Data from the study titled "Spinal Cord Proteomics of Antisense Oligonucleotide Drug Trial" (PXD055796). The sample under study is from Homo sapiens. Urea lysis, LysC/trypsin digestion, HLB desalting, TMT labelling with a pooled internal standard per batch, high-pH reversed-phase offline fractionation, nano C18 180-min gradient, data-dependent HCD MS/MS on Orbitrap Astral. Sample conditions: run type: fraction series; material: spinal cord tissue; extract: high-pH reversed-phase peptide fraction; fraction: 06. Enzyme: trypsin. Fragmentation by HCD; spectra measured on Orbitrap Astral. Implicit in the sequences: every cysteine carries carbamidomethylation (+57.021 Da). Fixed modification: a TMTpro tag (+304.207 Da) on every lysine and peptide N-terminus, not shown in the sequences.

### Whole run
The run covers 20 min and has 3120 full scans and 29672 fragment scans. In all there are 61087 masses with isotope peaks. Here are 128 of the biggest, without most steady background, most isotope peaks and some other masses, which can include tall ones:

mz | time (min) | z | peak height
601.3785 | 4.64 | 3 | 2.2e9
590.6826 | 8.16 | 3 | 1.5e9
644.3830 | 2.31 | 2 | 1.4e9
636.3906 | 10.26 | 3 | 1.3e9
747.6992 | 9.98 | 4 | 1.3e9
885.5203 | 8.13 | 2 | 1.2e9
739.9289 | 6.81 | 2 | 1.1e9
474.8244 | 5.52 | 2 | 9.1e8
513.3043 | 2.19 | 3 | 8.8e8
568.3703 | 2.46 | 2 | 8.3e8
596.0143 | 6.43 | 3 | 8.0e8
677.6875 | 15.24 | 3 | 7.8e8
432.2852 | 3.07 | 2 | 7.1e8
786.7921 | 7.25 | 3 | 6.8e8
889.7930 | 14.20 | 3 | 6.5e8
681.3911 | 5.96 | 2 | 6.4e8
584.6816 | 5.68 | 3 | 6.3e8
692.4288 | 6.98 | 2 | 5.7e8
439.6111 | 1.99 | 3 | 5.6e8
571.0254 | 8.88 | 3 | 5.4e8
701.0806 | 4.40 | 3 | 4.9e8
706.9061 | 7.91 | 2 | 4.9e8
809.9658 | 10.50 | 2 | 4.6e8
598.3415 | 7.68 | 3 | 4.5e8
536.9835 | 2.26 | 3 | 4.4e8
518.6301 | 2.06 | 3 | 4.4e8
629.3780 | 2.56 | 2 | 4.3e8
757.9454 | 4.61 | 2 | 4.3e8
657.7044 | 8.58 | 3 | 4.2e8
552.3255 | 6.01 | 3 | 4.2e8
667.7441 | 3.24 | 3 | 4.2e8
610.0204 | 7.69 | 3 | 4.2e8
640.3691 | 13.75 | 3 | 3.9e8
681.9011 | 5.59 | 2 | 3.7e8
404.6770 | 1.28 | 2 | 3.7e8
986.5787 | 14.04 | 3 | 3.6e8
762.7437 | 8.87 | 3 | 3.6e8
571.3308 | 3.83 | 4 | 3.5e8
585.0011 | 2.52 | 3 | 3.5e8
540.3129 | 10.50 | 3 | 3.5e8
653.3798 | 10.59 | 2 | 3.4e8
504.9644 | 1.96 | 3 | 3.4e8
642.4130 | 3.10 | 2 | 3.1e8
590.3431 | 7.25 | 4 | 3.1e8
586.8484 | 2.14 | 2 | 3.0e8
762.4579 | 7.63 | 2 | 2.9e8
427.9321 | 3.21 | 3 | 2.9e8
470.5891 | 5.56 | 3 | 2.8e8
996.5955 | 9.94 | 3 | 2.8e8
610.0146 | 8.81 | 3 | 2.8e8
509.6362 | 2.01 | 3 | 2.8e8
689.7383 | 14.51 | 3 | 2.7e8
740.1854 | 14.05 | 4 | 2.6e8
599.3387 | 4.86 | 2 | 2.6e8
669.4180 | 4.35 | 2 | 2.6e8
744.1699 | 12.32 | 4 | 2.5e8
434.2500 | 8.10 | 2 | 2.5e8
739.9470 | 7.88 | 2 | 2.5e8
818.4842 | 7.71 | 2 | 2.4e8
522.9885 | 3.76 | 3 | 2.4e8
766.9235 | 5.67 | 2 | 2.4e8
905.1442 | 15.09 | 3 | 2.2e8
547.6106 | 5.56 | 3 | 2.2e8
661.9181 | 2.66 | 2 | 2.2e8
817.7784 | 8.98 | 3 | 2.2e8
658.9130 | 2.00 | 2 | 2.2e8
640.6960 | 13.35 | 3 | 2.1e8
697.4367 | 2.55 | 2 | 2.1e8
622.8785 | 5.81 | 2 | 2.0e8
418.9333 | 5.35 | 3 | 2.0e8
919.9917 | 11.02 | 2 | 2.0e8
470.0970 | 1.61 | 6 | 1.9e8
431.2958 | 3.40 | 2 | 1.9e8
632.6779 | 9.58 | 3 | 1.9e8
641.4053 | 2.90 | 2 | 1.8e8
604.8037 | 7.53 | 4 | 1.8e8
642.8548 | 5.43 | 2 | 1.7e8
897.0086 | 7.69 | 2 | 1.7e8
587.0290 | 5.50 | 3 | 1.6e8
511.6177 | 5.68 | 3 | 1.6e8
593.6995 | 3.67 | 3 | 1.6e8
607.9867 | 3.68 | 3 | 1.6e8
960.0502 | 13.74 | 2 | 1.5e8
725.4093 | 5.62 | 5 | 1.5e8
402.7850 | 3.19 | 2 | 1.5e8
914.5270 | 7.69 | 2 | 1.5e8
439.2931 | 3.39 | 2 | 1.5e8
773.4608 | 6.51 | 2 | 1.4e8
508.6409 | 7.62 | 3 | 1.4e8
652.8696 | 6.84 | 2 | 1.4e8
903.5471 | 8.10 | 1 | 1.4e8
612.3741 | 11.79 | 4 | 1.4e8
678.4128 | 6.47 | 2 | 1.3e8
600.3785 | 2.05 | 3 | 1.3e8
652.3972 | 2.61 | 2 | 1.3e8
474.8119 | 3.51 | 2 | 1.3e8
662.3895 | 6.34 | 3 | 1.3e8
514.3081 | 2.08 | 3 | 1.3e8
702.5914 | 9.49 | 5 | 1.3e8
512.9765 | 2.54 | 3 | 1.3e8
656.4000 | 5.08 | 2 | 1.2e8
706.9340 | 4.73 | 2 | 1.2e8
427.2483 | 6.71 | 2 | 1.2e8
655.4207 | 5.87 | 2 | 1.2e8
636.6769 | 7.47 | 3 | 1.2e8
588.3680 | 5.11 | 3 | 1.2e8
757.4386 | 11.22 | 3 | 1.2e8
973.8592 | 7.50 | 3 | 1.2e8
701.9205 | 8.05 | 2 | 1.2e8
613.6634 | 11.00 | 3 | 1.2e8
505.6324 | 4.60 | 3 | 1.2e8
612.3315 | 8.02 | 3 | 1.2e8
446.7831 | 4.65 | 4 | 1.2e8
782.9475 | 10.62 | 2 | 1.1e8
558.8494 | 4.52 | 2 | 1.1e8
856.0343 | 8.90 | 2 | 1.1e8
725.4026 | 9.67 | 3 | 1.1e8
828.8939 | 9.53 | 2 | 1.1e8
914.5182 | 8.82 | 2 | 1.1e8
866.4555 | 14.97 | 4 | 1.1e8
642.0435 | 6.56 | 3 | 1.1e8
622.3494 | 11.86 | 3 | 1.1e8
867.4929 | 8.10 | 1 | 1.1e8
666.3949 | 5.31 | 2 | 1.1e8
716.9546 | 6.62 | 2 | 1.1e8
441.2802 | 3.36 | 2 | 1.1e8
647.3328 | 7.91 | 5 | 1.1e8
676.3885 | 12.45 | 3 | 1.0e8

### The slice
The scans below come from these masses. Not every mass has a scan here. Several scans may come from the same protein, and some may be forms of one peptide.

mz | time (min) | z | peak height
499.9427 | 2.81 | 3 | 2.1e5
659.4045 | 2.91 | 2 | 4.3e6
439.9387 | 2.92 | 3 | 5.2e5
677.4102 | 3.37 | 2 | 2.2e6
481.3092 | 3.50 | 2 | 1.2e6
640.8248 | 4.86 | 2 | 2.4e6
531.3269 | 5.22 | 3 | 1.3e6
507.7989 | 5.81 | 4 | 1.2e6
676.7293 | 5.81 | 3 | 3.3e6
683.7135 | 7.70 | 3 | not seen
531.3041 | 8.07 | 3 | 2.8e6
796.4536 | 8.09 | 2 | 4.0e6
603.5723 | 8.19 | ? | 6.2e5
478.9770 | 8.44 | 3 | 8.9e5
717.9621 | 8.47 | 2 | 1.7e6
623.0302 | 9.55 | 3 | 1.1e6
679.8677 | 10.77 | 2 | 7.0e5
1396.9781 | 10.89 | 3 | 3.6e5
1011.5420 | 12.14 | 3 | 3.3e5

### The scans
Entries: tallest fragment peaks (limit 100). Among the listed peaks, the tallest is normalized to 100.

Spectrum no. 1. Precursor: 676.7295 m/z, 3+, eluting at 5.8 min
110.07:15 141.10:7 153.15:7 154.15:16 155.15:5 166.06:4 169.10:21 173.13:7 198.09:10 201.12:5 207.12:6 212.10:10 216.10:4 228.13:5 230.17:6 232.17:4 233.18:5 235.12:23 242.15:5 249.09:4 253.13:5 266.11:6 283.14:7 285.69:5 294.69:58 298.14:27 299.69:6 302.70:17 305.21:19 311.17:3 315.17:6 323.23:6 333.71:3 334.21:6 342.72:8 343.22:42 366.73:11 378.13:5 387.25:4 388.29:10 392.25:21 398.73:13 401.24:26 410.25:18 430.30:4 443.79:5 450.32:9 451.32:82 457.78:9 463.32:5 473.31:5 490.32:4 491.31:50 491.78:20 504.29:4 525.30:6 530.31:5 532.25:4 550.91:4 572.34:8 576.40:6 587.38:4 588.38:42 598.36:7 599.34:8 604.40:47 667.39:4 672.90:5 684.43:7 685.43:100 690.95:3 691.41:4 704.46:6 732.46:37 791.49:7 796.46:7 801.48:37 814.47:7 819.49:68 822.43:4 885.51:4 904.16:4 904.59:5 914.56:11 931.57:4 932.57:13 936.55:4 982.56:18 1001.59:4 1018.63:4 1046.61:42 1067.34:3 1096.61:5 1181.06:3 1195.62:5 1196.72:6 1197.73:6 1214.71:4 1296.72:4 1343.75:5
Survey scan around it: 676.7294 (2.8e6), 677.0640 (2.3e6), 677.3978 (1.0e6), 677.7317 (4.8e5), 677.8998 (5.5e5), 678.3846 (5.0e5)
What each peak is: [(451.32, "y1"), (588.38, "y2"), (294.69, "y2^2+"), (685.43, "y3"), (343.22, "y3^2+"), (814.47, "y4"), (885.51, "y5"), (982.56, "y6"), (491.78, "y6^2+"), (1096.61, "y7"), (1296.72, "y9"), (392.25, "b1"), (491.31, "b2"), (604.40, "b3"), (732.46, "b4"), (819.49, "b5"), (932.57, "b6"), (1046.61, "b7"), (1214.71, "b9"), (1343.75, "b10"), (796.46, "y4-H2O"), (398.73, "y4-H2O^2+"), (473.31, "b2-H2O"), (801.48, "b5-H2O"), (914.56, "b6-H2O"), (463.32, "a2"), (576.40, "a3"), (704.46, "a4"), (791.49, "a5"), (1018.63, "a7"), (141.10, "int. PA-CO"), (169.10, "int. PA"), (173.13, "int. SI-CO"), (198.09, "int. QS-H2O"), (201.12, "int. SI"), (207.12, "int. PH-CO"), (212.10, "int. NP"), (216.10, "int. QS"), (228.13, "int. IN"), (235.12, "int. PH"), (242.15, "int. LQ"), (283.14, "int. NPA"), (298.14, "int. PAE"), (315.17, "int. SIN"), (532.25, "int. PAEPH"), (110.07, "imm H"), (305.21, "intact tag")]
Match: SVLQSINPAEPHK
Reliability: 0.99
Also possible: none
Protein: Semaphorin-7A (SEMA7A, O75326)

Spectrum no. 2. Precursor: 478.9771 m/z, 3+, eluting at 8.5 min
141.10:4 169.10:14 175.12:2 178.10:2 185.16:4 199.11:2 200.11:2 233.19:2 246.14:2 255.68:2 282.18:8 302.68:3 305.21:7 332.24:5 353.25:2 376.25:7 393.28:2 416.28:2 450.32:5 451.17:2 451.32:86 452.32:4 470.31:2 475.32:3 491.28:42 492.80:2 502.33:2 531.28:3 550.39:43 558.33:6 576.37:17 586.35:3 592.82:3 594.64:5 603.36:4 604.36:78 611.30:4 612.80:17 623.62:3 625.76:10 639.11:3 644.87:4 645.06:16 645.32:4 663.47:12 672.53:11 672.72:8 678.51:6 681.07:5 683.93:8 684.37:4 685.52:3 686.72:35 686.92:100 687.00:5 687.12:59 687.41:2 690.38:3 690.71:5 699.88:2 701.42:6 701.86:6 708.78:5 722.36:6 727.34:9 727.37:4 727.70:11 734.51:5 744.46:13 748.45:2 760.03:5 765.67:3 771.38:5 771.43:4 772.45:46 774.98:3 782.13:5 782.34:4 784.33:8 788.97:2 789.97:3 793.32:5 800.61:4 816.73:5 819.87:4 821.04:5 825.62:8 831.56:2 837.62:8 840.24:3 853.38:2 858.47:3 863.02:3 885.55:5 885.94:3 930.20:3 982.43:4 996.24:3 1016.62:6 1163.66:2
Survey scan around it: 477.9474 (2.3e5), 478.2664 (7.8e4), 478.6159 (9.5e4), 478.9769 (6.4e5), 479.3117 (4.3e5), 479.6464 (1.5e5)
What each peak is: [(451.32, "y1"), (550.39, "y2"), (663.47, "y3"), (332.24, "y3^2+"), (734.51, "y4"), (831.56, "y5"), (416.28, "y5^2+"), (376.25, "b1"), (491.28, "b2"), (604.36, "b3"), (701.42, "b4"), (772.45, "b5"), (586.35, "b3-H2O"), (576.37, "a3"), (744.46, "a5"), (282.18, "int. IPA"), (305.21, "intact tag")]
Match: ADIPALVK
Reliability: 0.99
Also possible: none
Protein: Hydroxyacid-oxoacid transhydrogenase, mitochondrial (ADHFE1, Q8IWW8)

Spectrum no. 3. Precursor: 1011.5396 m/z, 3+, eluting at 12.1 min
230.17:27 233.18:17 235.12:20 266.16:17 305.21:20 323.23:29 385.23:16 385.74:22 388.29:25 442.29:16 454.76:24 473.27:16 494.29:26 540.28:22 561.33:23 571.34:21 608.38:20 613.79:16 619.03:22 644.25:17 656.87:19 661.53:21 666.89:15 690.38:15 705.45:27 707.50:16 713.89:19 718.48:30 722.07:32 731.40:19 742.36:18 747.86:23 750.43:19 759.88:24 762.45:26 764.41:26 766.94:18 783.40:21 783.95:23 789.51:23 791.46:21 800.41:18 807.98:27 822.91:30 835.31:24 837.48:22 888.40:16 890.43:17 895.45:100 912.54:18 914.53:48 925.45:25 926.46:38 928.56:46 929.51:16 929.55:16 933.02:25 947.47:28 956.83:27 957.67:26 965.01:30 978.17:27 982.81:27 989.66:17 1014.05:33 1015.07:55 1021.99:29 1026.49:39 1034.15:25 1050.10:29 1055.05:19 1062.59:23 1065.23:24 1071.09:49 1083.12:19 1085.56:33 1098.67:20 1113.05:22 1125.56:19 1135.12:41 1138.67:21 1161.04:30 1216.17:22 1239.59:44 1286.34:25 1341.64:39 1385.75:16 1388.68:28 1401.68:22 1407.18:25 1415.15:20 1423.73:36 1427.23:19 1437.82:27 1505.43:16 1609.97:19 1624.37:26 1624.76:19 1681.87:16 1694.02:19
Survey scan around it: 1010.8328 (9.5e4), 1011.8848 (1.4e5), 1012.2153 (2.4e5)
What each peak is: [(718.48, "y4"), (789.51, "y5"), (1138.67, "y8"), (561.33, "b3"), (837.48, "b5"), (759.88, "b12^2+"), (947.47, "b15^2+"), (1113.05, "b18-H2O^2+"), (305.21, "intact tag")]
Match: AANLYASSPHSDFLDYVSAPIGK selected as M+1
Reliability: 0.35
Also possible: none
Protein: Hydroxyacid-oxoacid transhydrogenase, mitochondrial (ADHFE1, Q8IWW8), if the peptide is right

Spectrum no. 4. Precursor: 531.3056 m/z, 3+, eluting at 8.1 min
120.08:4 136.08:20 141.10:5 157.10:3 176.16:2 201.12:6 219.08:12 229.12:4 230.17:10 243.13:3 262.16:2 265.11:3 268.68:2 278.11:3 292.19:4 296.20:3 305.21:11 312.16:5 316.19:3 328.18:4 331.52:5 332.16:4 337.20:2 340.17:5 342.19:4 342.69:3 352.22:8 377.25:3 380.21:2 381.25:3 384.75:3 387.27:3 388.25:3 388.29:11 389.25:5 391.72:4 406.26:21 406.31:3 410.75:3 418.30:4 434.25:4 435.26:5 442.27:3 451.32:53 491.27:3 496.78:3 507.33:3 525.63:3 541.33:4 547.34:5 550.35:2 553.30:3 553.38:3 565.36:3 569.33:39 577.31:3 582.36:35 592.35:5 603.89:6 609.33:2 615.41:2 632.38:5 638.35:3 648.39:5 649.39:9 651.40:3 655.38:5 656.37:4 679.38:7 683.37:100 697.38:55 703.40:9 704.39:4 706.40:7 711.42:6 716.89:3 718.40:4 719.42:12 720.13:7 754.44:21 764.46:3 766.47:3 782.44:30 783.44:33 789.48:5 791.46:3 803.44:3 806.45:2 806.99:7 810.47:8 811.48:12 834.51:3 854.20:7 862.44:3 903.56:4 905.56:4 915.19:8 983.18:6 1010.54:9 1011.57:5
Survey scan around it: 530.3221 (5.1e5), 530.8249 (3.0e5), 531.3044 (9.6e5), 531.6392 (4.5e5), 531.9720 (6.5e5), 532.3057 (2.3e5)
What each peak is: [(451.32, "y1"), (582.36, "y2"), (697.38, "y3"), (810.47, "y4"), (406.26, "b1"), (569.33, "b2"), (683.37, "b3"), (782.44, "b4"), (1010.54, "b6"), (679.38, "y3-H2O"), (541.33, "a2"), (655.38, "a3"), (754.44, "a4"), (525.63, "parent-NH3^3+"), (201.12, "int. LD-CO"), (229.12, "int. LD"), (278.11, "int. YN"), (328.18, "int. VLD"), (136.08, "imm Y"), (305.21, "intact tag")]
Match: TYNVLDMK
Reliability: 0.99
Also possible: none
Protein: Complement C4-B (C4B, P0C0L5) (or a close relative)

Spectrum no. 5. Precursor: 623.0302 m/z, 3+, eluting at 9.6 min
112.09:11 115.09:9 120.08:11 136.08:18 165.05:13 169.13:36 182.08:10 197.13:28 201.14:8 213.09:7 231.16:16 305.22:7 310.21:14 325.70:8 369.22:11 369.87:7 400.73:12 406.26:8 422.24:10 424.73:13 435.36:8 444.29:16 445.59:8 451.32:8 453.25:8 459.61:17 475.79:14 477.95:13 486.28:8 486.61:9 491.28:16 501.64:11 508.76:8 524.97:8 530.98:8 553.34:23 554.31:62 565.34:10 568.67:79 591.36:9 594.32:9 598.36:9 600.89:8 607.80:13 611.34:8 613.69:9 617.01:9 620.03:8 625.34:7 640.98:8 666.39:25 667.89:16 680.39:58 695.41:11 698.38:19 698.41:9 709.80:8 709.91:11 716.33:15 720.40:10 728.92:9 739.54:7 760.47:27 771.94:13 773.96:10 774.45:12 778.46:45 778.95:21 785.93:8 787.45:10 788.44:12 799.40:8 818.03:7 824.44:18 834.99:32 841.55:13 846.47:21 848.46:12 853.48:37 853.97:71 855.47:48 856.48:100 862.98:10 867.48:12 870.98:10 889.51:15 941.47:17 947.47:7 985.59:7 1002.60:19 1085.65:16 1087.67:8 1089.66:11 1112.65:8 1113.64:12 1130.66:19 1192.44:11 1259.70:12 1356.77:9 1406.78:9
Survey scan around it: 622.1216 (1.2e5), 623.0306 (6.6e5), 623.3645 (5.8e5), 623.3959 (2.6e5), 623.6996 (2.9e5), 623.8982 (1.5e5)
What each peak is: [(182.08, "y1"), (491.28, "y4"), (760.47, "y6"), (889.51, "y7"), (1002.60, "y8"), (1130.66, "y9"), (1259.70, "y10"), (1406.78, "y11"), (231.16, "b1^2+"), (369.22, "b3^2+"), (554.31, "b6^2+"), (1112.65, "y9-H2O"), (1113.64, "y9-NH3"), (591.36, "b2-NH3"), (720.40, "b3-NH3"), (848.46, "b4-NH3"), (424.73, "b4-NH3^2+"), (680.39, "b8-NH3^2+"), (728.92, "b9-NH3^2+"), (778.46, "b10-NH3^2+"), (834.99, "b11-NH3^2+"), (310.21, "int. PVL"), (112.09, "imm R-NH3"), (120.08, "imm F"), (136.08, "imm Y")]
Match: RFEQLELRPVLY
Reliability: 0.99
Also possible: none
Protein: Complement C4-B (C4B, P0C0L5) (or a close relative)

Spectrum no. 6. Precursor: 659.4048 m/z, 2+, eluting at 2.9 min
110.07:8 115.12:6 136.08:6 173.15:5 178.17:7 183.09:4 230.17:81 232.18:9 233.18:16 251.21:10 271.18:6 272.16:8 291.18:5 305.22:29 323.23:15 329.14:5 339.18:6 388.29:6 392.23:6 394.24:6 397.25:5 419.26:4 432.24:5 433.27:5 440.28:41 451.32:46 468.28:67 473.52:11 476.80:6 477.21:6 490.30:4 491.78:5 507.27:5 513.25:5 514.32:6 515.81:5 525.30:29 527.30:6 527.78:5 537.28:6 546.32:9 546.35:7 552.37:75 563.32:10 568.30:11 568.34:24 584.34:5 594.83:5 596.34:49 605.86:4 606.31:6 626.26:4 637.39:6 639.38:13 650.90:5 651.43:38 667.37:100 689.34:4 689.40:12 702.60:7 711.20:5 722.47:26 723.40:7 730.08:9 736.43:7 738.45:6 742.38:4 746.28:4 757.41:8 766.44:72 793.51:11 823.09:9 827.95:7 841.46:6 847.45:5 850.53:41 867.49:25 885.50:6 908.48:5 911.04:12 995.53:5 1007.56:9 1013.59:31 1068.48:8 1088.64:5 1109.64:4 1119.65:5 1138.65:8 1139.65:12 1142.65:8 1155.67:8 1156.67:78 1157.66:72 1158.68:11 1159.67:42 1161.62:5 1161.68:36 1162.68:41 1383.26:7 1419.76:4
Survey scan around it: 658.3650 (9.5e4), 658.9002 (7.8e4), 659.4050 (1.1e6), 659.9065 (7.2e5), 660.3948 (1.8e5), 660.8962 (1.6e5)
What each peak is: [(451.32, "y1"), (552.37, "y2"), (651.43, "y3"), (722.47, "y4"), (793.51, "y5"), (850.53, "y6"), (468.28, "b1"), (525.30, "b2"), (596.34, "b3"), (667.37, "b4"), (766.44, "b5"), (867.49, "b6"), (440.28, "a1"), (568.34, "a3"), (639.38, "a4"), (738.45, "a5"), (650.90, "parent-NH3^2+"), (136.08, "imm Y"), (305.22, "intact tag")]
Match: YGAAVTK
Reliability: 0.99
Also possible: none
Protein: Hydroxyacid-oxoacid transhydrogenase, mitochondrial (ADHFE1, Q8IWW8)

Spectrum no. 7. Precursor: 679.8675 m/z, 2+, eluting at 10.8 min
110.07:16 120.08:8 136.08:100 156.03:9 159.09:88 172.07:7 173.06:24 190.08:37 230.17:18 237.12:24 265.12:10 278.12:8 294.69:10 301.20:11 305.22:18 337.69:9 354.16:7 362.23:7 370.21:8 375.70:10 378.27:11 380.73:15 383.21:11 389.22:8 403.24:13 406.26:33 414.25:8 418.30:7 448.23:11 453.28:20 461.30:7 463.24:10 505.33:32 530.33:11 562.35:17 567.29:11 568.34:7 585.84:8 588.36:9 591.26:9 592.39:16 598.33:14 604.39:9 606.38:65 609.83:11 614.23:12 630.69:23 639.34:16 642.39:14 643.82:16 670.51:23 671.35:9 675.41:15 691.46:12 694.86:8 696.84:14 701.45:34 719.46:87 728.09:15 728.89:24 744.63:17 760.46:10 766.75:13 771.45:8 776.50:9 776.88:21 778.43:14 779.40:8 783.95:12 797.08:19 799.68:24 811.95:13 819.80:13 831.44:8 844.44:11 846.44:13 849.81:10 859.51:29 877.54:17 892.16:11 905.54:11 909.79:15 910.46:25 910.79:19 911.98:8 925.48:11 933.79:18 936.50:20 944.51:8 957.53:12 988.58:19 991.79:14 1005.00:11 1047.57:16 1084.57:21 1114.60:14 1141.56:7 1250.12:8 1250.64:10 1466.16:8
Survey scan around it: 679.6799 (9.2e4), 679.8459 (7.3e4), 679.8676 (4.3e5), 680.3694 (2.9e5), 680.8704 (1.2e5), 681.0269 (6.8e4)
What each peak is: [(190.08, "y2"), (406.26, "b1"), (505.33, "b2"), (606.38, "b3"), (719.46, "b4"), (905.54, "b5"), (172.07, "y2-H2O"), (173.06, "y2-NH3"), (588.36, "b3-H2O"), (701.45, "b4-H2O"), (988.58, "b6-H2O"), (378.27, "a1"), (691.46, "a4"), (671.35, "parent-NH3^2+"), (136.08, "imm Y"), (159.09, "imm W"), (305.22, "intact tag")]
Match: TVTLWTYNG
Reliability: 0.98
Also possible: none
Protein: WD repeat-containing protein 47 (WDR47, O94967)

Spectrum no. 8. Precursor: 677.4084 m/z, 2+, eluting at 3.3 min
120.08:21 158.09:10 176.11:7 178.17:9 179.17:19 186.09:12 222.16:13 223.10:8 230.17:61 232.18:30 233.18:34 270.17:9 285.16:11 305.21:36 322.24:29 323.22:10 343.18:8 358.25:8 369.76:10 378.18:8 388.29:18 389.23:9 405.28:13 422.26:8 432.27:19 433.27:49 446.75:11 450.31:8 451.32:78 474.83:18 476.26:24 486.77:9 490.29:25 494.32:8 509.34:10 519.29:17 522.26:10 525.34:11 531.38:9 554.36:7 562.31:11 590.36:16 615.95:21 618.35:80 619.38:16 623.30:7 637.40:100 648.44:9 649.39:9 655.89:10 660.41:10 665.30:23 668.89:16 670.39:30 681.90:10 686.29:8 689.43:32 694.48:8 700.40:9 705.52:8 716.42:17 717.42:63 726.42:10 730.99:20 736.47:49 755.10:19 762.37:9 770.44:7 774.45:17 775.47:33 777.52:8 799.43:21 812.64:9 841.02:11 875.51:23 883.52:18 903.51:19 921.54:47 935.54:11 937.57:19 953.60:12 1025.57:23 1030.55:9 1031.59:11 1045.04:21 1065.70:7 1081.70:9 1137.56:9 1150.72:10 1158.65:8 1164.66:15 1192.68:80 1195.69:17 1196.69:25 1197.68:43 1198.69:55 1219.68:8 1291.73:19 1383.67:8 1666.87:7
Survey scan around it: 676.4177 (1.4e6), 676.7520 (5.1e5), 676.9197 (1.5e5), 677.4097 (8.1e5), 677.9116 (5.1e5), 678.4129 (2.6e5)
What each peak is: [(451.32, "y1"), (433.27, "b1"), (490.29, "b2"), (717.42, "b4"), (774.45, "b5"), (619.38, "y3-H2O"), (903.51, "y6-H2O"), (700.40, "b4-NH3"), (405.28, "a1"), (689.43, "a4"), (668.89, "parent-NH3^2+"), (305.21, "intact tag")]
Match: QGNLGEK
Reliability: 0.40
Also possible: NAGIGWK, 0.20
More than one peptide fits the precursor and some of the fragments.

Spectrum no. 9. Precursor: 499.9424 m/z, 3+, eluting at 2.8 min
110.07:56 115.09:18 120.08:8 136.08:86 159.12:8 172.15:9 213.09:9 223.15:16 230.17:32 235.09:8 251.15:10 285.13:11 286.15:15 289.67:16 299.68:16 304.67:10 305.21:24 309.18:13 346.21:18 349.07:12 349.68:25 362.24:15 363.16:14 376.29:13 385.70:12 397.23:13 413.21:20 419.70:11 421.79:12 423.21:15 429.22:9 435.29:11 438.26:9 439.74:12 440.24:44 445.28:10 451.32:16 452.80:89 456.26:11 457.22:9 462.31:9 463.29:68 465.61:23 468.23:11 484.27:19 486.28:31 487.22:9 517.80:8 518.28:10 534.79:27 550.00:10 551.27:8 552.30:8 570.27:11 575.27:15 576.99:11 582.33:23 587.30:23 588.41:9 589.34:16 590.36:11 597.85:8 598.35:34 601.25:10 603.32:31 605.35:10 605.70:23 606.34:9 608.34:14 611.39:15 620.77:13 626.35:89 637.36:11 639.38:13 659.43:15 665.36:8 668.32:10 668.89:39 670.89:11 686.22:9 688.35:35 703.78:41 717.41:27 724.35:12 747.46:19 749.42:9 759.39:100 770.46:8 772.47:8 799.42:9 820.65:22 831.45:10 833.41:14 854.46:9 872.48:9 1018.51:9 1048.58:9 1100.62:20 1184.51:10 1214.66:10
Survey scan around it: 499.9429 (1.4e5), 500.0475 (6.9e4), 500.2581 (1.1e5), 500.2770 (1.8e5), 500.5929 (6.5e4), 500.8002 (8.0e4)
What each peak is: [(440.24, "y3"), (587.30, "y4"), (688.35, "y5"), (759.39, "y6"), (872.48, "y7"), (518.28, "y8^2+"), (362.24, "b1"), (463.29, "b2"), (626.35, "b3"), (286.15, "y2-NH3"), (423.21, "y3-NH3"), (570.27, "y4-NH3"), (854.46, "y7-H2O"), (1018.51, "y8-NH3"), (445.28, "b2-H2O"), (608.34, "b3-H2O"), (435.29, "a2"), (598.35, "a3"), (457.22, "int. ATFH"), (110.07, "imm H"), (120.08, "imm F"), (136.08, "imm Y"), (305.21, "intact tag")]
Match: GTYLATFHQR
Reliability: 0.99
Also possible: none
Protein: Eukaryotic translation initiation factor 3 subunit B (EIF3B, P55884)

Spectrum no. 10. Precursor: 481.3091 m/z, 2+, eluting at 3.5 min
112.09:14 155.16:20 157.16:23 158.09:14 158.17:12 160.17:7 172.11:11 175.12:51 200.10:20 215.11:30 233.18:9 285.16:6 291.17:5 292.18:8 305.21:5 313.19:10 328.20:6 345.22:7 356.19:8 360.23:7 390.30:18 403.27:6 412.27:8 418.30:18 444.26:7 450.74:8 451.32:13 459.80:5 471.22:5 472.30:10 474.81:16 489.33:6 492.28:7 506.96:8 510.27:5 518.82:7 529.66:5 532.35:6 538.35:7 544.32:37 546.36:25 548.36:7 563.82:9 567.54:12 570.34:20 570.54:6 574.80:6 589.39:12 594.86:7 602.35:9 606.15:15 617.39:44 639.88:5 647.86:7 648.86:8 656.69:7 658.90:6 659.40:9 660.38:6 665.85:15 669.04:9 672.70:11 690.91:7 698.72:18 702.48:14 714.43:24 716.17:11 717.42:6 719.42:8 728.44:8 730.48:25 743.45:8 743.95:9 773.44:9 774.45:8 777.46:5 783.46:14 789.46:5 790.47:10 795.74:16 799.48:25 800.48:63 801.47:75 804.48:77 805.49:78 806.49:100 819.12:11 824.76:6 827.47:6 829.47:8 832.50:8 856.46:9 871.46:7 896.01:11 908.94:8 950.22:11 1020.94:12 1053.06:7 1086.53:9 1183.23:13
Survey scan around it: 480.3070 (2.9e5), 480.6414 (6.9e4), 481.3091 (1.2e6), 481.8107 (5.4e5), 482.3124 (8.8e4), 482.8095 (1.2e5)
What each peak is: [(175.12, "y1"), (345.22, "y3"), (544.32, "y6"), (418.30, "b1"), (489.33, "b2"), (546.36, "b3"), (617.39, "b4"), (730.48, "b5"), (158.09, "y1-NH3"), (215.11, "y2-NH3"), (328.20, "y3-NH3"), (390.30, "a1"), (589.39, "a4"), (702.48, "a5"), (472.30, "parent-H2O^2+"), (112.09, "imm R-NH3"), (305.21, "intact tag")]
Match: LAGALGR
Reliability: 0.90
Also possible: none
Protein: 2-hydroxyacylsphingosine 1-beta-galactosyltransferase (UGT8, Q16880)

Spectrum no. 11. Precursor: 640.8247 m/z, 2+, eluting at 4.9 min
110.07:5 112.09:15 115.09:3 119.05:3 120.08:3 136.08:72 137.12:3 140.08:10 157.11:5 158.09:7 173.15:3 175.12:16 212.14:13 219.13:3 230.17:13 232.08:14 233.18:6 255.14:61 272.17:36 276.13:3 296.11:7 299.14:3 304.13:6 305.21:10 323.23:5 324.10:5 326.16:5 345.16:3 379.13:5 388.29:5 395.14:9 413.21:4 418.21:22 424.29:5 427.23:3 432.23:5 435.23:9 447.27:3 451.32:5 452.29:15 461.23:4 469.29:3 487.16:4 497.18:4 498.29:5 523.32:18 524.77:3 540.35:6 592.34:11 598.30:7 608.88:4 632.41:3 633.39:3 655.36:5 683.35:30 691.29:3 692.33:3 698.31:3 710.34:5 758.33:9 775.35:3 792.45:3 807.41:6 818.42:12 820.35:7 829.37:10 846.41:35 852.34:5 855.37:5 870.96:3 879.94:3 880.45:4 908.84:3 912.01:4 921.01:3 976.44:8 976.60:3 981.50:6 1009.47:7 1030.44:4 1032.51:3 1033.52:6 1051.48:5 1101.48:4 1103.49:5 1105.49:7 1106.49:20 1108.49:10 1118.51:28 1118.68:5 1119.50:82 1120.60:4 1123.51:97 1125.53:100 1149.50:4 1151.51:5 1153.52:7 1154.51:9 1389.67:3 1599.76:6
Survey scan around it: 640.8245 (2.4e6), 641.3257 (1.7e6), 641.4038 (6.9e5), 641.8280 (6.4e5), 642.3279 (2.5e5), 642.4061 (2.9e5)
What each peak is: [(175.12, "y1"), (272.17, "y2"), (435.23, "y3"), (598.30, "y4"), (758.33, "y5"), (829.37, "y6"), (452.29, "b1"), (523.32, "b2"), (683.35, "b3"), (846.41, "b4"), (1009.47, "b5"), (157.11, "y1-H2O"), (158.09, "y1-NH3"), (255.14, "y2-NH3"), (418.21, "y3-NH3"), (424.29, "a1"), (655.36, "a3"), (818.42, "a4"), (395.14, "int. ACY"), (487.16, "int. CYY"), (112.09, "imm R-NH3"), (120.08, "imm F"), (136.08, "imm Y"), (305.21, "intact tag")]
Match: FACYYPR
Reliability: 0.99
Also possible: none
Protein: Complement C4-B (C4B, P0C0L5) (or a close relative)

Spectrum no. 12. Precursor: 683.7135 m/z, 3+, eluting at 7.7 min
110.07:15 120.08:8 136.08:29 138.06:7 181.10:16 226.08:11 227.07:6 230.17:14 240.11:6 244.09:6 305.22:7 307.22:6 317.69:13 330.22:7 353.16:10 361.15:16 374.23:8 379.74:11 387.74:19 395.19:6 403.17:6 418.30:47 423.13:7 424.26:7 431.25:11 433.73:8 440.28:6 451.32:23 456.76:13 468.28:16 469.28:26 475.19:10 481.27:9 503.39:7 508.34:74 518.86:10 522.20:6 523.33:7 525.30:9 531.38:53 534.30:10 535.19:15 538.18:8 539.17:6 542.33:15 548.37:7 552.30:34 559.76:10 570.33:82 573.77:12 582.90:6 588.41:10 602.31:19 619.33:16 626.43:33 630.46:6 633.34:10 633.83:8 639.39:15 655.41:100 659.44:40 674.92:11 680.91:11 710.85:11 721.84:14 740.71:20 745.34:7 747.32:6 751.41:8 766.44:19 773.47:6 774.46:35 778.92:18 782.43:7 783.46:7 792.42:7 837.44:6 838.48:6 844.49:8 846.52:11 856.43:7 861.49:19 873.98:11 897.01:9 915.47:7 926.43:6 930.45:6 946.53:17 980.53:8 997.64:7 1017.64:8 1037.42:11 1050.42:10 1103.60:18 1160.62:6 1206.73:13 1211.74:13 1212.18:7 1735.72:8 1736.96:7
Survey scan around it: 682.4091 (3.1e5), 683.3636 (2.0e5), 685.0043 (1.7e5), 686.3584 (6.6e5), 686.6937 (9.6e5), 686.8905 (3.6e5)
What each peak is: [(451.32, "y1"), (508.34, "y2"), (655.41, "y3"), (783.46, "y4"), (946.53, "y5"), (418.30, "b1"), (531.38, "b2"), (659.44, "b3"), (774.46, "b4"), (861.49, "b5"), (1103.60, "b7"), (766.44, "y4-NH3"), (503.39, "a2"), (120.08, "imm F"), (136.08, "imm Y"), (305.22, "intact tag")]
Match: LIQDSNQYQFGK
Reliability: 0.99
Also possible: none
Protein: Unconventional myosin-Vc (MYO5C, Q9NQX4)

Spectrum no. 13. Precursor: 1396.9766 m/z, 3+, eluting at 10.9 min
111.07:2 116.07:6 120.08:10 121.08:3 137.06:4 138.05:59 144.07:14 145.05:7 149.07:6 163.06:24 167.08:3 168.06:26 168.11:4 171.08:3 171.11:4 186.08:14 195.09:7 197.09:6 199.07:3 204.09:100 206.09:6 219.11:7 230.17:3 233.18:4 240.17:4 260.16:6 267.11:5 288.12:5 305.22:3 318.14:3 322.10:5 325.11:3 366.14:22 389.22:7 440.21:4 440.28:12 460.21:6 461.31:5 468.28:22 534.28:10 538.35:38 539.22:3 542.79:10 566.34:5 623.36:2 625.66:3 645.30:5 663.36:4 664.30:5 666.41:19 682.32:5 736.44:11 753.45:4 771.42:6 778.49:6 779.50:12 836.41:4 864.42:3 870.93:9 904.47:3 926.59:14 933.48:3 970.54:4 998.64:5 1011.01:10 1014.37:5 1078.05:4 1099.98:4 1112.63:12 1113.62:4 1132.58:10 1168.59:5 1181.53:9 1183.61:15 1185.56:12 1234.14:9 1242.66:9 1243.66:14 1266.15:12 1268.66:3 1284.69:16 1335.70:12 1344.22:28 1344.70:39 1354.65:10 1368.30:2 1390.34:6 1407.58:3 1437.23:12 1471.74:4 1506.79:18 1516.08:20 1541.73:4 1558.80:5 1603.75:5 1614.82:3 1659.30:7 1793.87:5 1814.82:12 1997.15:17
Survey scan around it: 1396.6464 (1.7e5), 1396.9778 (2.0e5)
What each peak is: [(538.35, "y2"), (666.41, "y3"), (779.50, "y4"), (1112.63, "y7"), (468.28, "b1"), (1268.66, "b9-NH3"), (1541.73, "b12-NH3"), (440.28, "a1"), (138.05, "HexNAc fragment oxonium"), (144.07, "HexNAc fragment oxonium"), (168.06, "HexNAc-2H2O oxonium"), (186.08, "HexNAc-H2O oxonium"), (204.09, "HexNAc oxonium"), (366.14, "HexHexNAc oxonium"), (1242.66, "Y0^2+"), (1344.22, "Y1^2+"), (171.11, "int. GI"), (219.11, "int. AF"), (389.22, "int. FLQ"), (120.08, "imm F")]
Match: YPGIFN[Glycan:HexNAc2Hex8]STTSDAFLQSK selected as M+2
Reliability: 0.90
Also possible: none
Protein: 2-hydroxyacylsphingosine 1-beta-galactosyltransferase (UGT8, Q16880)

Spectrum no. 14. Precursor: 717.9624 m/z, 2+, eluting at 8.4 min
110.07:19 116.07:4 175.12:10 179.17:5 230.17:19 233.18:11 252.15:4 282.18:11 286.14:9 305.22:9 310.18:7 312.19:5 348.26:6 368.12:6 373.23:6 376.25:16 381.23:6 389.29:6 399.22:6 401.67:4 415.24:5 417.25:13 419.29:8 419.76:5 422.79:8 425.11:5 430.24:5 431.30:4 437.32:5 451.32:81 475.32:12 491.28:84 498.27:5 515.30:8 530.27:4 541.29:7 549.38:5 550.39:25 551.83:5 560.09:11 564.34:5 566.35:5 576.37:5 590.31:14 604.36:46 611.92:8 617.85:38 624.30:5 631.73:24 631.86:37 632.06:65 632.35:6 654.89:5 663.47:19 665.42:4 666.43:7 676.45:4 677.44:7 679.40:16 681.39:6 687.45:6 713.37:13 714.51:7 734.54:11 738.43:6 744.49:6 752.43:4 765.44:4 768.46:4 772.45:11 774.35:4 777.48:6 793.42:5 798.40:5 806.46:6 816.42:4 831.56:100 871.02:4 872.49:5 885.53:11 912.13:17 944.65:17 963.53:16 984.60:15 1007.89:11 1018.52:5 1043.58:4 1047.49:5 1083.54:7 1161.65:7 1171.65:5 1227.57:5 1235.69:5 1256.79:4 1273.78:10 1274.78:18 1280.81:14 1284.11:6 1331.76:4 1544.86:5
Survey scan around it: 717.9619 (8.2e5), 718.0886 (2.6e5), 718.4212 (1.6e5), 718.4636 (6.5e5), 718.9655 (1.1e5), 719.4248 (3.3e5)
Same neutral mass as scan 2, in a different charge state and at about the same time. Recurring here: that scan's b1, b2, b3, b5, y1, y2, y3 and y5.
What each peak is: [(451.32, "y1"), (550.39, "y2"), (663.47, "y3"), (831.56, "y5"), (944.65, "y6"), (376.25, "b1"), (491.28, "b2"), (604.36, "b3"), (772.45, "b5"), (885.53, "b6"), (984.60, "b7"), (348.26, "a1"), (576.37, "a3"), (282.18, "int. IPA")]
Match: ADIPALVK
Reliability: 0.98
Also possible: none
Protein: Hydroxyacid-oxoacid transhydrogenase, mitochondrial (ADHFE1, Q8IWW8)

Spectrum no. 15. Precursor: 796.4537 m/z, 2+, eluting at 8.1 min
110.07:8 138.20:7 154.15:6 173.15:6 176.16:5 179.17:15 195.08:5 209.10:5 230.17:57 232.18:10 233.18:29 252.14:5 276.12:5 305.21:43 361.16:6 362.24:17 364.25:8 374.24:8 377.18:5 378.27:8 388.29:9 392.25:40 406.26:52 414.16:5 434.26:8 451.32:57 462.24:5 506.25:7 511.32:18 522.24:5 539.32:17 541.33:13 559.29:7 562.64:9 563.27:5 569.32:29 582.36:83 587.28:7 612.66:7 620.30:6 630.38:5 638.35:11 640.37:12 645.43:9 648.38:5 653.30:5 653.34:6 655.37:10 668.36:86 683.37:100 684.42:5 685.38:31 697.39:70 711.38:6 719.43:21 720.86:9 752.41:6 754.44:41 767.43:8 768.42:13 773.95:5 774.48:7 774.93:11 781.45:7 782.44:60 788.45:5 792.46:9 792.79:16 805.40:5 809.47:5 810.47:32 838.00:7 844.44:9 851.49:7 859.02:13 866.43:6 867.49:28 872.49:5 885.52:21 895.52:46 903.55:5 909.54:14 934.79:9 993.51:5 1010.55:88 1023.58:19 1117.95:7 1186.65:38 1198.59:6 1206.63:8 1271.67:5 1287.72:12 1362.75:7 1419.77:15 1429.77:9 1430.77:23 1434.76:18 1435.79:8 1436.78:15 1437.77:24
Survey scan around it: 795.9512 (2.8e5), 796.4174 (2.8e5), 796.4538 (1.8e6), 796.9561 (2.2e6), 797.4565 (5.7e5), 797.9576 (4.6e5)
The same neutral mass as scan 4, in a different charge state and at about the same time. Recurring here: that scan's b2, b3, b4, b6, y1, y2, y3 and y4.
What each peak is: [(451.32, "y1"), (582.36, "y2"), (697.39, "y3"), (810.47, "y4"), (909.54, "y5"), (1023.58, "y6"), (1186.65, "y7"), (406.26, "b1"), (569.32, "b2"), (683.37, "b3"), (782.44, "b4"), (895.52, "b5"), (1010.55, "b6"), (792.46, "y4-H2O"), (993.51, "b6-NH3"), (378.27, "a1"), (541.33, "a2"), (655.37, "a3"), (754.44, "a4"), (377.18, "int. YNV"), (305.21, "intact tag")]
Match: TYNVLDMK
Reliability: 0.99
Also possible: none
Protein: Complement C4-B (C4B, P0C0L5) (or a close relative)

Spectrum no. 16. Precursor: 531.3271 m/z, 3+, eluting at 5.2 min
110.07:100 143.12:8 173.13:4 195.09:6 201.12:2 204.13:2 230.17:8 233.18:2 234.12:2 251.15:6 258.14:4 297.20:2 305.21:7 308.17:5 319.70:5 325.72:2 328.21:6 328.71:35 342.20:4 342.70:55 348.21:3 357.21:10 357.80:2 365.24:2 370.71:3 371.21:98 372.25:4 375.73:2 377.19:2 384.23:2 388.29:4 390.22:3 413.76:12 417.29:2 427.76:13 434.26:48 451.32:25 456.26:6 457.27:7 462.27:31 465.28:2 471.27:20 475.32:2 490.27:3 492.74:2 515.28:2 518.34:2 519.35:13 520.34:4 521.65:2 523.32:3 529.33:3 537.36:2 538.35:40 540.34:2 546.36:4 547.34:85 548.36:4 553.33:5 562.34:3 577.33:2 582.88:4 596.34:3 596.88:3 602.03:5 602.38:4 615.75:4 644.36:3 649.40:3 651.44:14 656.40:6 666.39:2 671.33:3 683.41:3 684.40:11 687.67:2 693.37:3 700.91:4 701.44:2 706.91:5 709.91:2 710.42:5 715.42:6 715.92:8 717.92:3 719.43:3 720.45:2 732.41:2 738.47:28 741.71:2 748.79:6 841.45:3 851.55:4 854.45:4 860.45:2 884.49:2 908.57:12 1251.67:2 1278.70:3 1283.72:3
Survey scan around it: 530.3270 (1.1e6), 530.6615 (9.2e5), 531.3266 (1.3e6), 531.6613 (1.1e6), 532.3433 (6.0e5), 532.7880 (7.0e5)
What each peak is: [(451.32, "y1"), (538.35, "y2"), (651.44, "y3"), (738.47, "y4"), (851.55, "y5"), (908.57, "y6"), (523.32, "y7^2+"), (434.26, "b1"), (547.34, "b2"), (684.40, "b3"), (342.70, "b3^2+"), (371.21, "b4^2+"), (427.76, "b5^2+"), (471.27, "b6^2+"), (520.34, "y2-H2O"), (720.45, "y4-H2O"), (529.33, "b2-H2O"), (666.39, "b3-H2O"), (462.27, "b6-H2O^2+"), (519.35, "a2"), (656.40, "a3"), (173.13, "int. LS-CO"), (195.09, "int. HG"), (201.12, "int. LS"), (251.15, "int. IH"), (258.14, "int. GLS"), (308.17, "int. IHG"), (110.07, "imm H"), (305.21, "intact tag")]
Match: EIHGLSLSK
Reliability: 0.99
Also possible: none
Protein: Complement C4-B (C4B, P0C0L5) (or a close relative)

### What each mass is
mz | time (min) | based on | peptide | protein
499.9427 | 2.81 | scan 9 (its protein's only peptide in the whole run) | GTYLATFHQR | EIF3B (rests on one peptide)
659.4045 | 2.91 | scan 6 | YGAAVTK | ADHFE1
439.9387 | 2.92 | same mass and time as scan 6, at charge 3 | YGAAVTK | ADHFE1
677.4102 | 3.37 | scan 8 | QGNLGEK (only a guess) | -
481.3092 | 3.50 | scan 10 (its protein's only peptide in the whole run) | LAGALGR | UGT8 (rests on one peptide)
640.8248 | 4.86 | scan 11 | FACYYPR | C4B (or a close relative)
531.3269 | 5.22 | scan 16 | EIHGLSLSK | C4B (or a close relative)
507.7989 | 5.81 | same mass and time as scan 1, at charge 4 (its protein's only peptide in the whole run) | SVLQSINPAEPHK | SEMA7A (rests on one peptide)
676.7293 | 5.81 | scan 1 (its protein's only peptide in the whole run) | SVLQSINPAEPHK | SEMA7A (rests on one peptide)
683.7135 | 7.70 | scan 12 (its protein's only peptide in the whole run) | LIQDSNQYQFGK | MYO5C (rests on one peptide)
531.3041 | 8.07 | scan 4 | TYNVLDMK | C4B (or a close relative)
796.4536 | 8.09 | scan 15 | TYNVLDMK | C4B (or a close relative)
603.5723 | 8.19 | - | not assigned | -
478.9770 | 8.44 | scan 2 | ADIPALVK | ADHFE1
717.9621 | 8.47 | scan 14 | ADIPALVK | ADHFE1
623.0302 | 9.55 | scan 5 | RFEQLELRPVLY | C4B (or a close relative)
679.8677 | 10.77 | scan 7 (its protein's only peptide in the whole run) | TVTLWTYNG | WDR47 (rests on one peptide)
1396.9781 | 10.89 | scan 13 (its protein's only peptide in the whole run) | YPGIFN[Glycan:HexNAc2Hex8]STTSDAFLQSK selected as M+2 | UGT8 (rests on one peptide)
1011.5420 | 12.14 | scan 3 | AANLYASSPHSDFLDYVSAPIGK selected as M+1 (only a guess) | ADHFE1, if the peptide is right

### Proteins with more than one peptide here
- Scans 2, 6 and 14: 2 peptides of Hydroxyacid-oxoacid transhydrogenase, mitochondrial (ADHFE1, Q8IWW8). These scans cover residues 56-62 and 428-435 of its 467 residues. Scan 3 may belong here too.
- Scans 4, 5, 11, 15 and 16: 4 peptides of Complement C4-B (C4B, P0C0L5). These scans cover residues 807-815, 845-856, 1383-1390 and 1616-1622 of its 1744 residues. Each could also come from a close relative.
- Scans 10 and 13: 2 peptides of 2-hydroxyacylsphingosine 1-beta-galactosyltransferase (UGT8, Q16880). These scans cover residues 73-89 and 308-314 of its 541 residues.